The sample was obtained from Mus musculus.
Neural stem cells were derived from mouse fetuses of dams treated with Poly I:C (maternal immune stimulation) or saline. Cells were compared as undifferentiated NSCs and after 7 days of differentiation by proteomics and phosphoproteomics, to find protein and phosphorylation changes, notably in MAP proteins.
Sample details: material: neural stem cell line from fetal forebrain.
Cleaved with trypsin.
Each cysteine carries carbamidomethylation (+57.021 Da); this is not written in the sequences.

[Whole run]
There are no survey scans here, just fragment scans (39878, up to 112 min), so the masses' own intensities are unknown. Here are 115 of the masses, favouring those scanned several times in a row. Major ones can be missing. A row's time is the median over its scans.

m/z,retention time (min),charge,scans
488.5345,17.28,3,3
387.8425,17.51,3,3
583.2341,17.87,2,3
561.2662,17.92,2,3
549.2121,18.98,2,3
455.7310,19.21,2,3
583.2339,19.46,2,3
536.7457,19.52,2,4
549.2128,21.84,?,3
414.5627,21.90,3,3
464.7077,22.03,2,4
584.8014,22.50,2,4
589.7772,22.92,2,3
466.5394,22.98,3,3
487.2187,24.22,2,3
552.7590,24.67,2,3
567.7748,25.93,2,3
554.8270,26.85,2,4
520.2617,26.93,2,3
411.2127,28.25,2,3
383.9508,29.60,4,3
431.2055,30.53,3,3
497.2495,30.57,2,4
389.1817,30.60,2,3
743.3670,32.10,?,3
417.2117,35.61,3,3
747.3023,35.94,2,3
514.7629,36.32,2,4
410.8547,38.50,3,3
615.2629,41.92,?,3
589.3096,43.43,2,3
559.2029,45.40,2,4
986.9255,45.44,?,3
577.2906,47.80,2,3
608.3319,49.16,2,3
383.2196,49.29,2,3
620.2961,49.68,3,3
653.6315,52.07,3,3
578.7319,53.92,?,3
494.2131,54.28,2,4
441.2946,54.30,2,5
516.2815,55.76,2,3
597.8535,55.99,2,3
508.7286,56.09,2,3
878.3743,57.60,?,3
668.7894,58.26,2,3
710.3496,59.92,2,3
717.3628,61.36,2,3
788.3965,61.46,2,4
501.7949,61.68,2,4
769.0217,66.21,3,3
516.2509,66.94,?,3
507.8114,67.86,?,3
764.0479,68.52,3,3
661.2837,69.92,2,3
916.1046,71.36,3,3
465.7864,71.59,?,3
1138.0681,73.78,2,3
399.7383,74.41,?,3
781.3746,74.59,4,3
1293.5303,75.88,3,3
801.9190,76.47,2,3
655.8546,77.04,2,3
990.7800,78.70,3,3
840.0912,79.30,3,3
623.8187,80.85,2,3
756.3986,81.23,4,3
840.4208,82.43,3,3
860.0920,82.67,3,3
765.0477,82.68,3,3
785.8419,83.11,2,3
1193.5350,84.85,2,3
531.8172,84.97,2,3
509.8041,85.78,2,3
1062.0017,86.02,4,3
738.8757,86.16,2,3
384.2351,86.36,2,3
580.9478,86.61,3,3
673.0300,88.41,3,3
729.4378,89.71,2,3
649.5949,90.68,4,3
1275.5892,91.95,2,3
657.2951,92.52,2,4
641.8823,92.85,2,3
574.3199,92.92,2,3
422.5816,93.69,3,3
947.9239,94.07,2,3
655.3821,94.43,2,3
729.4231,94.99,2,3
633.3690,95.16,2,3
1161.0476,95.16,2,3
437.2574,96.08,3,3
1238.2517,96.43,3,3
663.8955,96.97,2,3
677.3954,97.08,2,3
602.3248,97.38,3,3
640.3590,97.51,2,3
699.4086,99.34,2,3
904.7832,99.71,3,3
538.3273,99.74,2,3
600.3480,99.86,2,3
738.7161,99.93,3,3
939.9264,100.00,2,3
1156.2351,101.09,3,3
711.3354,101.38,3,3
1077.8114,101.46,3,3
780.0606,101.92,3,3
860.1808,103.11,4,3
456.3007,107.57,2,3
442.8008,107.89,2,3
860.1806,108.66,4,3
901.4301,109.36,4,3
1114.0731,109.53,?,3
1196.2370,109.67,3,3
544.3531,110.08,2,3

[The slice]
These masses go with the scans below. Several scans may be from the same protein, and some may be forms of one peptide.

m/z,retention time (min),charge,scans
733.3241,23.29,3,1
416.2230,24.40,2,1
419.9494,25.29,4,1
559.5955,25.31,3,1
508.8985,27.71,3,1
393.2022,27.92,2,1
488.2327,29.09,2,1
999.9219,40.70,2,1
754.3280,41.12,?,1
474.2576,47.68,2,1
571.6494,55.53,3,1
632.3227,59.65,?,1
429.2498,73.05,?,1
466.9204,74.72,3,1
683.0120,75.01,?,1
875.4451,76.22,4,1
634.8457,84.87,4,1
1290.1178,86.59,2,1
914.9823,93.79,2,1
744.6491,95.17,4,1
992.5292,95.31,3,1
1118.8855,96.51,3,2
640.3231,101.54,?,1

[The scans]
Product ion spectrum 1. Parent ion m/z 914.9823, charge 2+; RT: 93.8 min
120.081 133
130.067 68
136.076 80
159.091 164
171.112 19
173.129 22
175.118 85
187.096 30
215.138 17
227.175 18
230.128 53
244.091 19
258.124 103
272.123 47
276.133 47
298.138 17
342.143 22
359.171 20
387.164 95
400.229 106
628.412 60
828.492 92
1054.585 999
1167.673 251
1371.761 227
Proposed peptide: WAEAGFLPEAELLNLR
Probability: 0.99
Ions assigned: 1054.59 y9; 1167.67 y10; 1371.76 y12; 159.09 imm. W; 120.08 imm. F; 258.12 b2; 387.16 b3; 828.49 y7; 175.12 y1; 628.41 y5; 230.13 a2; 272.12 int AEA; 276.13 int AGF; 359.17 a3; 227.18 int LL; 298.14 int PEA

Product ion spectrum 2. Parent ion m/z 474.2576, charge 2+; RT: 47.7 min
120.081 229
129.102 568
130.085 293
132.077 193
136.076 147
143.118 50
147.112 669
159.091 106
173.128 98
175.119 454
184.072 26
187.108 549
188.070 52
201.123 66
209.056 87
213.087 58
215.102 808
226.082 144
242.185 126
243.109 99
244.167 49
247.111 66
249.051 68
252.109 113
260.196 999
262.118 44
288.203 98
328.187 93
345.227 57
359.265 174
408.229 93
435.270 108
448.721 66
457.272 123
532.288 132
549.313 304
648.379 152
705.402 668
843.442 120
Proposed peptide: NQGVNFLR
Probability: 0.99
Ions assigned: 705.40 y6; 175.12 y1; 549.31 y4; 120.08 imm. F; 648.38 y5; 226.08 b2-NH3; 532.29 y4-NH3; 435.27 y3; 243.11 b2; 288.20 y2

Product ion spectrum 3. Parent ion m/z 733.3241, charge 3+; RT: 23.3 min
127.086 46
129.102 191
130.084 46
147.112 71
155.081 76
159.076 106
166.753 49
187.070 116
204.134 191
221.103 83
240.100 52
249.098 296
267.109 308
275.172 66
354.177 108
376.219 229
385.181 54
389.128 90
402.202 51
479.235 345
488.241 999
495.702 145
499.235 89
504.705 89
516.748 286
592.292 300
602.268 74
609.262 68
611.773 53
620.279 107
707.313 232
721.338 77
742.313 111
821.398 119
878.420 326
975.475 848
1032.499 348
Proposed peptide: EHPAGGASGEDASGPGTQSETAGK
Probability: 0.99
Ions assigned: 488.24 y10²⁺; 975.48 y10; 1032.50 y11; 479.24 y10-H2O²⁺; 878.42 y9; 267.11 b2; 592.29 y6; 249.10 b2-H2O; 516.75 y11²⁺; 707.31 b8; 376.22 y4; 204.13 y2; 129.10 y1-H2O; 495.70 b11-H2O²⁺; 821.40 y8; 187.07 int GE; 354.18 int PAGGA; 620.28 b7; 159.08 int AS; 389.13 int SGED; 504.71 b11²⁺; 155.08 int GP; 602.27 b7-H2O; 147.11 y1; 275.17 y3; 402.20 y8-H2O²⁺; 130.08 y1-NH3; 127.09 int GP-CO

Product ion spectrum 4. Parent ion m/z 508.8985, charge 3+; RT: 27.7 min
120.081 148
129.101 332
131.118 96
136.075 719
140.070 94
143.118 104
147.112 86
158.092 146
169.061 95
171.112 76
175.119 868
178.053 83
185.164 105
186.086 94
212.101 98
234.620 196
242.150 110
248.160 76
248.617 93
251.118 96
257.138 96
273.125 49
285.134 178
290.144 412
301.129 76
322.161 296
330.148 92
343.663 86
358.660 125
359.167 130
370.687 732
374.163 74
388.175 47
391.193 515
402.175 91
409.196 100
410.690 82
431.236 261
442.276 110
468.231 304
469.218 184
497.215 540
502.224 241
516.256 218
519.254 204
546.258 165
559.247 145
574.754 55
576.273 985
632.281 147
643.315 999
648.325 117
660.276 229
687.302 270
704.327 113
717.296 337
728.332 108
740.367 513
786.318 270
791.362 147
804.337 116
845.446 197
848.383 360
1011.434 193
Proposed peptide: QTFHYGSQGQTDR
Probability: 0.99
Ions assigned: 576.27 y5; 175.12 y1; 136.08 imm. Y; 497.22 b4-NH3; 391.19 y3; 290.14 y2; 848.38 y8; 717.30 b6-NH3; 687.30 y6-NH3; 502.22 y4-NH3; 660.28 b5-NH3; 519.25 y4; 1011.43 y9; 285.13 int FH; 120.08 imm. F; 791.36 y7; 158.09 y1-NH3; 559.25 y5-NH3; 359.17 b3-H2O; 358.66 b6-H2O²⁺; 804.34 b7-NH3; 704.33 y6; 212.10 b2-H2O; 257.14 int FH-CO; 186.09 int QG; 248.62 b4-H2O²⁺; 330.15 b5-H2O²⁺; 402.18 b7-H2O²⁺; 343.66 y6-H2O²⁺; 301.13 int HY; 374.16 y3-NH3; 574.75 y10²⁺

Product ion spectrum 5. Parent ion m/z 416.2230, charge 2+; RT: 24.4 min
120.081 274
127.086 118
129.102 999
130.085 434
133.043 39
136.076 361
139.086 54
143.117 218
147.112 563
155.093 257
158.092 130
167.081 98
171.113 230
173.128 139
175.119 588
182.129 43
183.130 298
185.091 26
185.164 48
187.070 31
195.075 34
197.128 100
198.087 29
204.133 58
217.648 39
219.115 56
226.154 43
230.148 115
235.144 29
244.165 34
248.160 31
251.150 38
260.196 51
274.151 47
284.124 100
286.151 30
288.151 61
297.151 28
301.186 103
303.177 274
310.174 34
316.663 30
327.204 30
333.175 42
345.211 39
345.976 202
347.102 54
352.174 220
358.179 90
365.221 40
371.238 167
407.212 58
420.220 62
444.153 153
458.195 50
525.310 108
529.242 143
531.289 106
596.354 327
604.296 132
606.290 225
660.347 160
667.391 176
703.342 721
Proposed peptide: KPGECLK
Probability: 0.95
Ions assigned: 129.10 y1-H2O; 703.34 y6; 147.11 y1; 130.09 y1-NH3; 606.29 y5; 352.17 y6²⁺; 444.15 int PGEC; 284.12 int PGE; 347.10 int GEC; 260.20 y2; 226.15 b2; 133.04 imm. C(cam)

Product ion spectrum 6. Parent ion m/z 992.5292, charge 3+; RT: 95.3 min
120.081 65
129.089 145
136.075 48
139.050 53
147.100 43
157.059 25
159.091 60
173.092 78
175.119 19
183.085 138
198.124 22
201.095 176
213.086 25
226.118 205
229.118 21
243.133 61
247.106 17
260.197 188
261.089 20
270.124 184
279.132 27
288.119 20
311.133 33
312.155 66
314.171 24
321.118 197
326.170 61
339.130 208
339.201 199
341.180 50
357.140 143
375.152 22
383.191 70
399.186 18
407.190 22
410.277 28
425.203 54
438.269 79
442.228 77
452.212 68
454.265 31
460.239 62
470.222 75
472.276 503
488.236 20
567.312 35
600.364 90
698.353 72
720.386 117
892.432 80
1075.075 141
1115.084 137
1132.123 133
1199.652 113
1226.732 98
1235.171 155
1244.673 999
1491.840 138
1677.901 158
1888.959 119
Proposed peptide: EASSLPQLVEMIADHQIETGLLKPDLK
Probability: 0.90
Ions assigned: 1244.67 y22²⁺; 472.28 y4; 226.12 int PQ; 339.20 int LPQ; 260.20 y2; 1677.90 y15; 357.14 b4-H2O; 1491.84 y13; 1132.12 y20²⁺; 1226.73 y11; 600.36 y5; 438.27 int PQLV; 173.09 a2; 470.22 b5-H2O; 698.35 int PQLVEM; 460.24 a5; 243.13 int IE; 326.17 int PDL; 341.18 int KPD; 567.31 int PQLVE; 454.27 y4-H2O; 213.09 int PD; 375.15 b4; 198.12 int PQ-CO; 229.12 int VE; 261.09 int EM; 488.24 b5; 288.12 b3

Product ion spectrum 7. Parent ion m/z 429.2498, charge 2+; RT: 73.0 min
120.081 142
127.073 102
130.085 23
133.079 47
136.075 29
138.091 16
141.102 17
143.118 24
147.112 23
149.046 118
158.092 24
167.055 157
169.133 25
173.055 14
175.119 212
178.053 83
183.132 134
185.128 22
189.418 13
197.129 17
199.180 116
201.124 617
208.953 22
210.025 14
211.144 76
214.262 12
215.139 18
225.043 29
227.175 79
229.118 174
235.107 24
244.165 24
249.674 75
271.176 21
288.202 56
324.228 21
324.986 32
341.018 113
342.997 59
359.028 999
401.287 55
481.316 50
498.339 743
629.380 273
Proposed peptide: DLMPLLR
Probability: 0.99
Ions assigned: 498.34 y4; 201.12 a2; 629.38 y5; 175.12 y1; 229.12 b2; 199.18 int LL-CO; 227.18 int LL; 211.14 int PL; 249.67 y4²⁺; 288.20 y2; 401.29 y3; 481.32 y4-NH3; 158.09 y1-NH3; 271.18 y2-NH3; 324.23 int PLL

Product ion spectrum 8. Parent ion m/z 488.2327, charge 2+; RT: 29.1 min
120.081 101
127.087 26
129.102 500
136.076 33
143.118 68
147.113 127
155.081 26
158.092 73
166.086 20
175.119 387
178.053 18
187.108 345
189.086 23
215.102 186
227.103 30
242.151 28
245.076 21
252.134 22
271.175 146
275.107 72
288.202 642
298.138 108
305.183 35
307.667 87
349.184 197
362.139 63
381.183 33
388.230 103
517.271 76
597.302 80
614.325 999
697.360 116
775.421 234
Proposed peptide: DVM(ox)PEVNR
Probability: 0.99
Ions assigned: 614.33 y5; 175.12 y1; 187.11 a2; 349.18 y6-CH4SO²⁺; 215.10 b2; 697.36 y6-CH4SO; 298.14 b3-CH4SO; 388.23 y3; 307.67 y5²⁺; 597.30 y5-NH3; 517.27 y4; 158.09 y1-NH3; 362.14 b3; 381.18 y6²⁺; 227.10 int PE

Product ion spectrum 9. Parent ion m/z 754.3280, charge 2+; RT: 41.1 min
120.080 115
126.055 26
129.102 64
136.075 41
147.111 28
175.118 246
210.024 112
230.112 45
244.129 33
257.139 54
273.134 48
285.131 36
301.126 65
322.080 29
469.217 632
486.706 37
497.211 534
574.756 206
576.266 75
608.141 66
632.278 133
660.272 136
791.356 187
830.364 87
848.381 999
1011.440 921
Relative to scan 4, this peptide measures about 17.03 Da lighter. Recurring here: that scan's y1, y5, y7, y8, y9 and y10²⁺.
Proposed peptide: (pyro)-QTFHYGSQGQTDR
Probability: 0.99
Ions assigned: 848.38 y8; 1011.44 y9; 469.22 a4; 497.21 b4; 175.12 y1; 574.76 y10²⁺; 791.36 y7; 660.27 b5; 632.28 a5; 120.08 imm. F; 830.36 y8-H2O; 576.27 y5; 301.13 int HY; 257.14 int FH-CO; 273.13 int HY-CO; 230.11 int QT; 136.08 imm. Y; 285.13 int FH

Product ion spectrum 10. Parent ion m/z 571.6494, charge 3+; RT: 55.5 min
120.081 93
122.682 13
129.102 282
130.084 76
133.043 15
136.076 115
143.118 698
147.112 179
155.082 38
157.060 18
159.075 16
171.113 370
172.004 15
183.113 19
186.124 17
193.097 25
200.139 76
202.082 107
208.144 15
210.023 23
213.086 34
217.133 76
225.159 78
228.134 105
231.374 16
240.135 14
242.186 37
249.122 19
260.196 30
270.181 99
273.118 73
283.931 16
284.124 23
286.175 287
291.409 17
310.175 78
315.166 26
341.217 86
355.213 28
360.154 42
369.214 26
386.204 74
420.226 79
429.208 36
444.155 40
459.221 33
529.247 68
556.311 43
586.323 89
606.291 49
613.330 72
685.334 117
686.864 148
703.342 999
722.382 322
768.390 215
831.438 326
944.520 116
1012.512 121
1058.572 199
Relative to scan 5, this peptide measures about 881.49 Da heavier. The peaks in common include scan 5's y1, y2, y5 and y6.
Proposed peptide: GLVASNLNLKPGECLK
Probability: 0.99
Ions assigned: 703.34 y6; 143.12 a2; 171.11 b2; 831.44 y7; 722.38 y13²⁺; 129.10 y1-H2O; 1058.57 y9; 147.11 y1; 686.86 y12²⁺; 685.33 y6-H2O; 944.52 y8; 202.08 int SN; 228.13 int NL; 270.18 b3; 586.32 y10²⁺; 341.22 b4; 420.23 y3; 130.08 y1-NH3; 200.14 int NL-CO; 386.20 int ASNL; 273.12 int ASN; 606.29 y5; 444.16 int PGEC; 155.08 int PG; 242.19 a3; 429.21 int SNLN; 260.20 y2; 315.17 int SNL; 284.12 int PGE; 159.08 int AS; 133.04 imm. C(cam)

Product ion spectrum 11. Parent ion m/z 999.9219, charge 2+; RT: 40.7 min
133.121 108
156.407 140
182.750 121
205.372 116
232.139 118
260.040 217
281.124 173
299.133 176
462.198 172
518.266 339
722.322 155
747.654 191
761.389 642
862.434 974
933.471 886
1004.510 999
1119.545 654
Proposed peptide: SPNYCEEDAATGSVGTQGR
Probability: 0.99
Ions assigned: 1004.51 y11; 862.43 y9; 933.47 y10; 1119.55 y12; 761.39 y8; 518.27 y5; 299.13 b3; 281.12 b3-H2O; 462.20 b4; 232.14 y2

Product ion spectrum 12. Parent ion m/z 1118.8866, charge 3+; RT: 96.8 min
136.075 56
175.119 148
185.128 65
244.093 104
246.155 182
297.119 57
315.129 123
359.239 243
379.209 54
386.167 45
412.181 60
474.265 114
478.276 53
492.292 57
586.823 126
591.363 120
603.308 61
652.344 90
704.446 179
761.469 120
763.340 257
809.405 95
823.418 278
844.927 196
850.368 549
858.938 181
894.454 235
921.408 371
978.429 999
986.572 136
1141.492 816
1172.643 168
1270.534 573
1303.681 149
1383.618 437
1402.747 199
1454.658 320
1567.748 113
Proposed peptide: VLGAHILGPGAGEMVNEAALALEYGASCEDIAR
Probability: 0.99
Ions assigned: 978.43 y9; 1141.49 y10; 1270.53 y11; 850.37 y7; 1383.62 y12; 921.41 y8; 1454.66 y13; 823.42 b17²⁺; 763.34 y6; 359.24 y3; 894.45 b19²⁺; 1402.75 b15; 246.16 y2; 858.94 b18²⁺; 704.45 b7; 1172.64 b13; 1303.68 b14; 175.12 y1; 986.57 b11; 586.82 b13²⁺; 315.13 int NEA; 761.47 b8; 591.36 b6; 474.27 y4; 1567.75 y14; 244.09 int NE; 652.34 b14²⁺; 185.13 int AL; 603.31 y5; 412.18 int PGAGE; 297.12 int NEA-H2O; 136.08 imm. Y; 379.21 int LGAH; 478.28 b5; 386.17 int NEAA

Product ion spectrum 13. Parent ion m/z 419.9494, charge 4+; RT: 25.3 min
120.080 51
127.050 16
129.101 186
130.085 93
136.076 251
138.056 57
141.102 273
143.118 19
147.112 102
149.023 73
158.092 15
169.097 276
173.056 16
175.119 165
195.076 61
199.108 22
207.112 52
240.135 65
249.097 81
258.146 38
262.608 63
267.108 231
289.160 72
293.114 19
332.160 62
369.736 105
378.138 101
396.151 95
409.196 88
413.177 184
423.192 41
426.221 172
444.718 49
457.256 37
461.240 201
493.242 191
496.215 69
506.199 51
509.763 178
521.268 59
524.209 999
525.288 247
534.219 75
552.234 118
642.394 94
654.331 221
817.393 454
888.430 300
Proposed peptide: HEEQPAPAYEVHNR
Probability: 0.99
Ions assigned: 524.21 b4; 817.39 y6; 888.43 y7; 169.10 int PA; 141.10 int PA-CO; 136.08 imm. Y; 525.29 y4; 267.11 b2; 654.33 y5; 493.24 y8²⁺; 426.22 y3; 175.12 y1; 378.14 b3-H2O; 396.15 b3; 409.20 y6²⁺; 249.10 b2-H2O; 289.16 y2; 496.22 a4; 240.14 int APA; 262.61 b4²⁺; 332.16 int PAY; 506.20 b4-H2O; 444.72 y7²⁺; 293.11 int YE; 158.09 y1-NH3

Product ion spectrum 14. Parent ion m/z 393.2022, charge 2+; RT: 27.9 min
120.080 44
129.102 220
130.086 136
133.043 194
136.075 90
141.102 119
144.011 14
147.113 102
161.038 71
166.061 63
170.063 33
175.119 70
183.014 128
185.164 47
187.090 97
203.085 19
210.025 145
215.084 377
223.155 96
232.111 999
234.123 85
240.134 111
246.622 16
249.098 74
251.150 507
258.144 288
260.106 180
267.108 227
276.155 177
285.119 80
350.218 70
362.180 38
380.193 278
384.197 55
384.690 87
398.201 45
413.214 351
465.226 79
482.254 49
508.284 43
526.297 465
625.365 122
Proposed peptide: CVNAPPK
Probability: 0.85
Ions assigned: 232.11 a2; 526.30 y5; 380.19 int NAPP; 129.10 y1-H2O; 133.04 a1; 260.11 b2; 130.09 y1-NH3; 625.37 y6; 147.11 y1; 384.69 precursor-NH3²⁺; 384.20 precursor-H2O²⁺

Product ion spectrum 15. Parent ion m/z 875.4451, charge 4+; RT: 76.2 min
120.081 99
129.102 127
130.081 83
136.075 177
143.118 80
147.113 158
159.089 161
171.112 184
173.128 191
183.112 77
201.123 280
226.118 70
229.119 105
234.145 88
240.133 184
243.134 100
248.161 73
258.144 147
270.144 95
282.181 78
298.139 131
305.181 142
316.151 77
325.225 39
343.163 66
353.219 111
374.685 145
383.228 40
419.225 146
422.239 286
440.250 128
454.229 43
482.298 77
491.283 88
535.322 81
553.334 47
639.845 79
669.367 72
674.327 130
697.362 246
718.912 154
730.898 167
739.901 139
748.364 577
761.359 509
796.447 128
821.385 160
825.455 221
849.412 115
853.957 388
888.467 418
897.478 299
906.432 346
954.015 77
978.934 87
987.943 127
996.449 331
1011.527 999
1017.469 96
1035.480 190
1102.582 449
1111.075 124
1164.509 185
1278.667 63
Proposed peptide: SREPQVKPQLDLSIDSLDLSLEEGTPCSVASK
Probability: 0.99
Ions assigned: 1011.53 b18²⁺; 748.36 y7; 1102.58 b20-H2O²⁺; 888.47 b16-H2O²⁺; 853.96 b15²⁺; 906.43 y9; 897.48 b16²⁺; 201.12 int LS; 697.36 b6; 825.46 b7; 173.13 int LS-CO; 1035.48 y10; 1164.51 y11; 171.11 int VA; 240.13 int SVA-H2O; 730.90 b13-H2O²⁺; 147.11 y1; 258.14 int SVA; 374.69 y7²⁺; 305.18 y3; 739.90 b13²⁺; 298.14 int DLS-H2O; 796.45 b14²⁺; 129.10 y1-H2O; 849.41 y8; 229.12 int LD; 243.13 int LE; 1017.47 y10-H2O; 491.28 y5; 234.15 y2; 143.12 int VA-CO; 639.85 b11²⁺; 183.11 int LS-H2O; 316.15 int DLS; 954.02 b17²⁺; 669.37 a6; 226.12 int PQ; 1278.67 b11; 454.23 int EPQV; 325.23 int VKP

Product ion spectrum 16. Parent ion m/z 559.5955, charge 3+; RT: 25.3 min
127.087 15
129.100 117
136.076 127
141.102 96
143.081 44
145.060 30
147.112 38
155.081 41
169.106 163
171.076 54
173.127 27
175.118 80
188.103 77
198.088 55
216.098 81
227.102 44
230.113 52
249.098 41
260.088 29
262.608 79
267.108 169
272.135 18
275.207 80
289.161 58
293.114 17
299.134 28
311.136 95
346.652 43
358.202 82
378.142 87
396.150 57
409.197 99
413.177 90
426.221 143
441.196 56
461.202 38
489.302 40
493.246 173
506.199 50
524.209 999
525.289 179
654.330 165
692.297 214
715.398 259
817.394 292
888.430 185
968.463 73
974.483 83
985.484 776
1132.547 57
The same neutral mass as scan 13, at another charge and at about the same time. Shared peaks include scan 13's y2, y3, y4, y5, y6, y6²⁺, y7 and y8²⁺.
Proposed peptide: HEEQPAPAYEVHNR
Probability: 0.99
Ions assigned: 524.21 b4; 985.48 y8; 817.39 y6; 692.30 b6; 888.43 y7; 525.29 y4; 493.25 y8²⁺; 267.11 b2; 654.33 y5; 426.22 y3; 136.08 imm. Y; 409.20 y6²⁺; 311.14 b5²⁺; 378.14 b3-H2O; 175.12 y1; 262.61 b4²⁺; 968.46 y8-NH3; 289.16 y2; 396.15 b3; 506.20 b4-H2O; 346.65 b6²⁺; 249.10 b2-H2O; 461.20 int PAYE; 272.14 y2-NH3; 293.11 int YE

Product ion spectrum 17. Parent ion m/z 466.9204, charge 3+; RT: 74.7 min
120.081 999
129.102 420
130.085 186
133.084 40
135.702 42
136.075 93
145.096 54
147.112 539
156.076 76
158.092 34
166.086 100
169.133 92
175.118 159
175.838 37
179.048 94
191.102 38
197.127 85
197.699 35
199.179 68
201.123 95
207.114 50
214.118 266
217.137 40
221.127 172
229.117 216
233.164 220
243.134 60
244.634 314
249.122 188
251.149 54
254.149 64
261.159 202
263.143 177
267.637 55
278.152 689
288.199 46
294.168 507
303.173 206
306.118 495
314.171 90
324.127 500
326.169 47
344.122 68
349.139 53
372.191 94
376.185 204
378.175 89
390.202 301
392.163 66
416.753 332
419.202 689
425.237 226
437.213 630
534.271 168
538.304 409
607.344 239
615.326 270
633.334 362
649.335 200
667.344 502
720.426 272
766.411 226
Proposed peptide: EGHLPVVEFLMK
Probability: 0.99
Ions assigned: 120.08 imm. F; 278.15 y2; 419.20 b4-H2O; 437.21 b4; 147.11 y1; 667.34 y5; 324.13 b3; 306.12 b3-H2O; 129.10 y1-H2O; 538.30 y4; 633.33 b6; 390.20 int EFL; 615.33 b6-H2O; 766.41 y6; 425.24 int PVVE; 233.16 int FL-CO; 229.12 int VE; 376.19 int VEF; 261.16 int FL; 649.34 y5-H2O; 130.09 y1-NH3; 534.27 b5; 201.12 int VE-CO; 372.19 int EFL-H2O; 169.13 int PV-CO; 197.13 int PV; 267.64 b5²⁺; 251.15 int HL

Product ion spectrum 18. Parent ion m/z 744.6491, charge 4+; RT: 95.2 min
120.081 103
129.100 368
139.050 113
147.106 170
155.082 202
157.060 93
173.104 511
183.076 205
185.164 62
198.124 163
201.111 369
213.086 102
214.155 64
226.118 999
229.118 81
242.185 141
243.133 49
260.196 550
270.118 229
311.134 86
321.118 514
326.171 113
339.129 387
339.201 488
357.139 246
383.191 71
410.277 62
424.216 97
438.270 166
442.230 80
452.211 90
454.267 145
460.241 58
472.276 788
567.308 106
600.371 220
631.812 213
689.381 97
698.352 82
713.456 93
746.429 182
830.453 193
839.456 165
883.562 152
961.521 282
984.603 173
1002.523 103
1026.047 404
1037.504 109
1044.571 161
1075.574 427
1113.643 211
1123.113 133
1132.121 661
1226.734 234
Same neutral mass as scan 6, in a different charge state and at about the same time. Recurring here: that scan's y2, y4, y5, y11 and y20²⁺.
Proposed peptide: EASSLPQLVEMIADHQIETGLLKPDLK
Probability: 0.99
Ions assigned: 226.12 int PQ; 472.28 y4; 1132.12 y20²⁺; 260.20 y2; 339.20 int LPQ; 1075.57 y19²⁺; 1026.05 y18²⁺; 961.52 y17²⁺; 357.14 b4-H2O; 1226.73 y11; 600.37 y5; 1113.64 y10; 183.08 b2-H2O; 830.45 y15-H2O²⁺; 746.43 y13²⁺; 984.60 y9; 438.27 int PQLV; 839.46 y15²⁺; 198.12 int PQ-CO; 883.56 y8; 454.27 y4-H2O; 242.19 y2-H2O; 1123.11 y20-H2O²⁺; 326.17 int PDL; 1037.50 b10-NH3; 213.09 int PD; 713.46 y6; 698.35 int PQLVEM; 229.12 int VE; 243.13 int IE

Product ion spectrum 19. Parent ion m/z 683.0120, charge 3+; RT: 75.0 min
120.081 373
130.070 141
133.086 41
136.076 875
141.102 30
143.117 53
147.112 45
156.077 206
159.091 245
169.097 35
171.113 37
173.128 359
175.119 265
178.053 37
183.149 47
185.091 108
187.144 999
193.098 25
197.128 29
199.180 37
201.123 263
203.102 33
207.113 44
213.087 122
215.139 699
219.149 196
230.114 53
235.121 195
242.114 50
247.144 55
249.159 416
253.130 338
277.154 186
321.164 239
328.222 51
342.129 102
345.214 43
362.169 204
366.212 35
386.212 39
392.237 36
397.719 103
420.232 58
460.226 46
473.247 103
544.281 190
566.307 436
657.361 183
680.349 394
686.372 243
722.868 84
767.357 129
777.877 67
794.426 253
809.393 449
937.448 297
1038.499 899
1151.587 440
Proposed peptide: VFDLQFSTDSIHLASPNR
Probability: 0.99
Ions assigned: 120.08 imm. F; 175.12 y1; 794.43 y7; 362.17 b3; 219.15 a2; 544.28 y5; 657.36 y6; 473.25 y4; 397.72 y7²⁺; 722.87 y13²⁺; 777.88 y14-H2O²⁺; 247.14 b2; 386.21 y3

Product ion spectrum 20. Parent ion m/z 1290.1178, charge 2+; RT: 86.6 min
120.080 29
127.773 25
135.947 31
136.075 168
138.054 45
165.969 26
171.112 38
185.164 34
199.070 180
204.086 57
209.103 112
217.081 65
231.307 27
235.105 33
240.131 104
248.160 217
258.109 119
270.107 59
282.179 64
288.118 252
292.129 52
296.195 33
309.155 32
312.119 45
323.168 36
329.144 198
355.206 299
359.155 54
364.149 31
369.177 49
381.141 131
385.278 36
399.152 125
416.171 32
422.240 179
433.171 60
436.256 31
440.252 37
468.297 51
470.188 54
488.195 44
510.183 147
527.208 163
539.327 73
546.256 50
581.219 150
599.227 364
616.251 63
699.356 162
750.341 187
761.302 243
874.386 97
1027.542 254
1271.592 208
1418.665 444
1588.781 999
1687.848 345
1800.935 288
Proposed peptide: QEASEAYLVGLFEDTNLCAIHAK
Probability: 0.90
Ions assigned: 1588.78 y14; 1418.67 y12; 599.23 b6-NH3; 1687.85 y15; 355.21 y3; 1800.94 y16; 1027.54 y9; 288.12 int EAS; 761.30 b7-H2O; 1271.59 y11; 329.14 b3; 199.07 int SE-H2O; 136.08 imm. Y; 527.21 b5-H2O; 699.36 y6; 399.15 b4-NH3; 258.11 b2; 209.10 int HA; 874.39 b8-H2O; 539.33 y5; 217.08 int SE; 616.25 b6; 270.11 int EAS-H2O; 359.16 int ASEA; 468.30 y4; 312.12 b3-NH3; 171.11 int GL; 235.11 int AY; 416.17 b4; 364.15 int EAY; 120.08 imm. F

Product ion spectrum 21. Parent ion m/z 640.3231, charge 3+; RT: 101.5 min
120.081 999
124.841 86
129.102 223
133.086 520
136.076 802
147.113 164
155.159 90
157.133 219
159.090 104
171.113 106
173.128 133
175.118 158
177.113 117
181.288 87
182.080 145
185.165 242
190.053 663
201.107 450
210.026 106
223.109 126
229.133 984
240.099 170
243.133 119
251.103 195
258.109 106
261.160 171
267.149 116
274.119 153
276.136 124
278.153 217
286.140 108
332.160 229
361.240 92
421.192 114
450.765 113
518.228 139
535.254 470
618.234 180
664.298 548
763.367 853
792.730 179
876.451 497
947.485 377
Proposed peptide: YSVFFQSLAIVEQEMK
Probability: 0.99
Ions assigned: 120.08 imm. F; 763.37 y6; 136.08 imm. Y; 664.30 y5; 876.45 y7; 535.25 y4; 947.49 y8; 332.16 b3-H2O; 129.10 y1-H2O; 278.15 y2; 251.10 b2; 240.10 int EQ-H2O; 147.11 y1; 518.23 y4-NH3; 223.11 a2; 276.14 int FQ; 258.11 int EQ

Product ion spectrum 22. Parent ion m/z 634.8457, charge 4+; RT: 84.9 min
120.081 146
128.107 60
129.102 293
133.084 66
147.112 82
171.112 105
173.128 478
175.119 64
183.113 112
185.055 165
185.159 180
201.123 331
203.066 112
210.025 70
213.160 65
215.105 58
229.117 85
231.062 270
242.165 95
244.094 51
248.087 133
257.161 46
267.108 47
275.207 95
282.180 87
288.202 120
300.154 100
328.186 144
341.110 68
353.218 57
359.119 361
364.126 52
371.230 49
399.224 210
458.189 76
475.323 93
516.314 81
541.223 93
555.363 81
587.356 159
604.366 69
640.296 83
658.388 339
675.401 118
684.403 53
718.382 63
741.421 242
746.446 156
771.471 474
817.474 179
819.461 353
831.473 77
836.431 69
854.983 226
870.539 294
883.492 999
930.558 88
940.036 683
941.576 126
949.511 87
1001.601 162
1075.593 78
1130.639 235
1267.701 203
Proposed peptide: DDQVTVIGAGVTLHEALAAAESLKK
Probability: 0.99
Ions assigned: 883.49 y18²⁺; 940.04 y19²⁺; 173.13 int VT-CO; 359.12 b3; 819.46 y16²⁺; 201.12 int VT; 129.10 y1-H2O; 231.06 b2; 741.42 y14²⁺; 1130.64 y11; 854.98 y17²⁺; 1267.70 y12; 817.47 y8; 1001.60 y10; 746.45 y7; 675.40 y6; 183.11 int VT-H2O; 203.07 a2; 171.11 int IG; 275.21 y2; 541.22 b5-H2O; 475.32 y4; 930.56 y9; 640.30 b6-H2O; 147.11 y1; 458.19 b4; 604.37 y5; 341.11 b3-H2O; 213.16 int VI; 244.09 int DQ; 371.23 int TVIG; 267.11 int HE

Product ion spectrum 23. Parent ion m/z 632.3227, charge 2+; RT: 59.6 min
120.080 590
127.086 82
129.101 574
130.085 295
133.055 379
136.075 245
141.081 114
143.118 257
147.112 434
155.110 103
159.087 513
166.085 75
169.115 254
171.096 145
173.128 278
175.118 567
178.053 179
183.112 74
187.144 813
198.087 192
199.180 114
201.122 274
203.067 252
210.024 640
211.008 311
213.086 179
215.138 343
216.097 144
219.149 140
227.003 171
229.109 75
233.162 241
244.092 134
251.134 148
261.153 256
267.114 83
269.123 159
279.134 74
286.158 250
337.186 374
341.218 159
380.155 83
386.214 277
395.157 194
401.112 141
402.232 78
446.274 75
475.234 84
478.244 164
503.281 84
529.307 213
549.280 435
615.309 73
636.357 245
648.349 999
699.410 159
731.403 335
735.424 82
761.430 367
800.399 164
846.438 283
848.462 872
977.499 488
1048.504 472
Proposed peptide: AGGTESIVAAMTR
Probability: 0.99
Ions assigned: 648.35 y6; 848.46 y8; 175.12 y1; 977.50 y9; 549.28 y5; 761.43 y7; 198.09 int GGT-H2O; 478.24 y4; 269.12 b4-H2O; 216.10 int GGT

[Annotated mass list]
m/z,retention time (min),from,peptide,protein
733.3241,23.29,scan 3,EHPAGGASGEDASGPGTQSETAGK,Numa1
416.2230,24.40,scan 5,KPGECLK,Lgals1
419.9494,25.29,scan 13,HEEQPAPAYEVHNR,Tjp1
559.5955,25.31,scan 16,HEEQPAPAYEVHNR,Tjp1
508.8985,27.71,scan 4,QTFHYGSQGQTDR,Siae
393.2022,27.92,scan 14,CVNAPPK,Fam98a
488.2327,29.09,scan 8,DVM(ox)PEVNR,Gpi
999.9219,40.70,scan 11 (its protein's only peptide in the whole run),SPNYCEEDAATGSVGTQGR,Wnt7b (rests on one peptide)
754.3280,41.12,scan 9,(pyro)-QTFHYGSQGQTDR,Siae
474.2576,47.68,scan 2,NQGVNFLR,Chmp1b1
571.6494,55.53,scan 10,GLVASNLNLKPGECLK,Lgals1
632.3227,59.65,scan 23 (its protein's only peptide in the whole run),AGGTESIVAAMTR,Armc6 (rests on one peptide)
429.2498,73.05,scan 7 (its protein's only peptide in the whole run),DLMPLLR,Sts (rests on one peptide)
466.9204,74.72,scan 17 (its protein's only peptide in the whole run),EGHLPVVEFLMK,Cdkn2c (rests on one peptide)
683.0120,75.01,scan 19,VFDLQFSTDSIHLASPNR,Ncaph
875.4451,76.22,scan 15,SREPQVKPQLDLSIDSLDLSLEEGTPCSVASK,Numa1
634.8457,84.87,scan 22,DDQVTVIGAGVTLHEALAAAESLKK,Tkt
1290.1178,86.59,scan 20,QEASEAYLVGLFEDTNLCAIHAK,H3c2 (or a close relative)
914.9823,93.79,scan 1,WAEAGFLPEAELLNLR,Tkt
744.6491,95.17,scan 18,EASSLPQLVEMIADHQIETGLLKPDLK,Slc4a4
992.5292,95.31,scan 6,EASSLPQLVEMIADHQIETGLLKPDLK,Slc4a4
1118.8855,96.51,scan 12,VLGAHILGPGAGEMVNEAALALEYGASCEDIAR,Dld
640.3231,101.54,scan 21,YSVFFQSLAIVEQEMK,Psmd6

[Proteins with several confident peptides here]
- Scans 1 and 22: 2 peptides of Transketolase (Tkt, P40142). These scans cover residues 86-101 and 500-524 of its 623 residues.
- Scans 3 and 15: 2 peptides of Nuclear mitotic apparatus protein 1 (Numa1, E9Q7G0). These scans cover residues 1087-1110 and 1691-1722 of its 2094 residues.
- Scans 5 and 10: 2 peptides of Galectin-1 (Lgals1, P16045). These scans cover residues 4-19 of its 135 residues.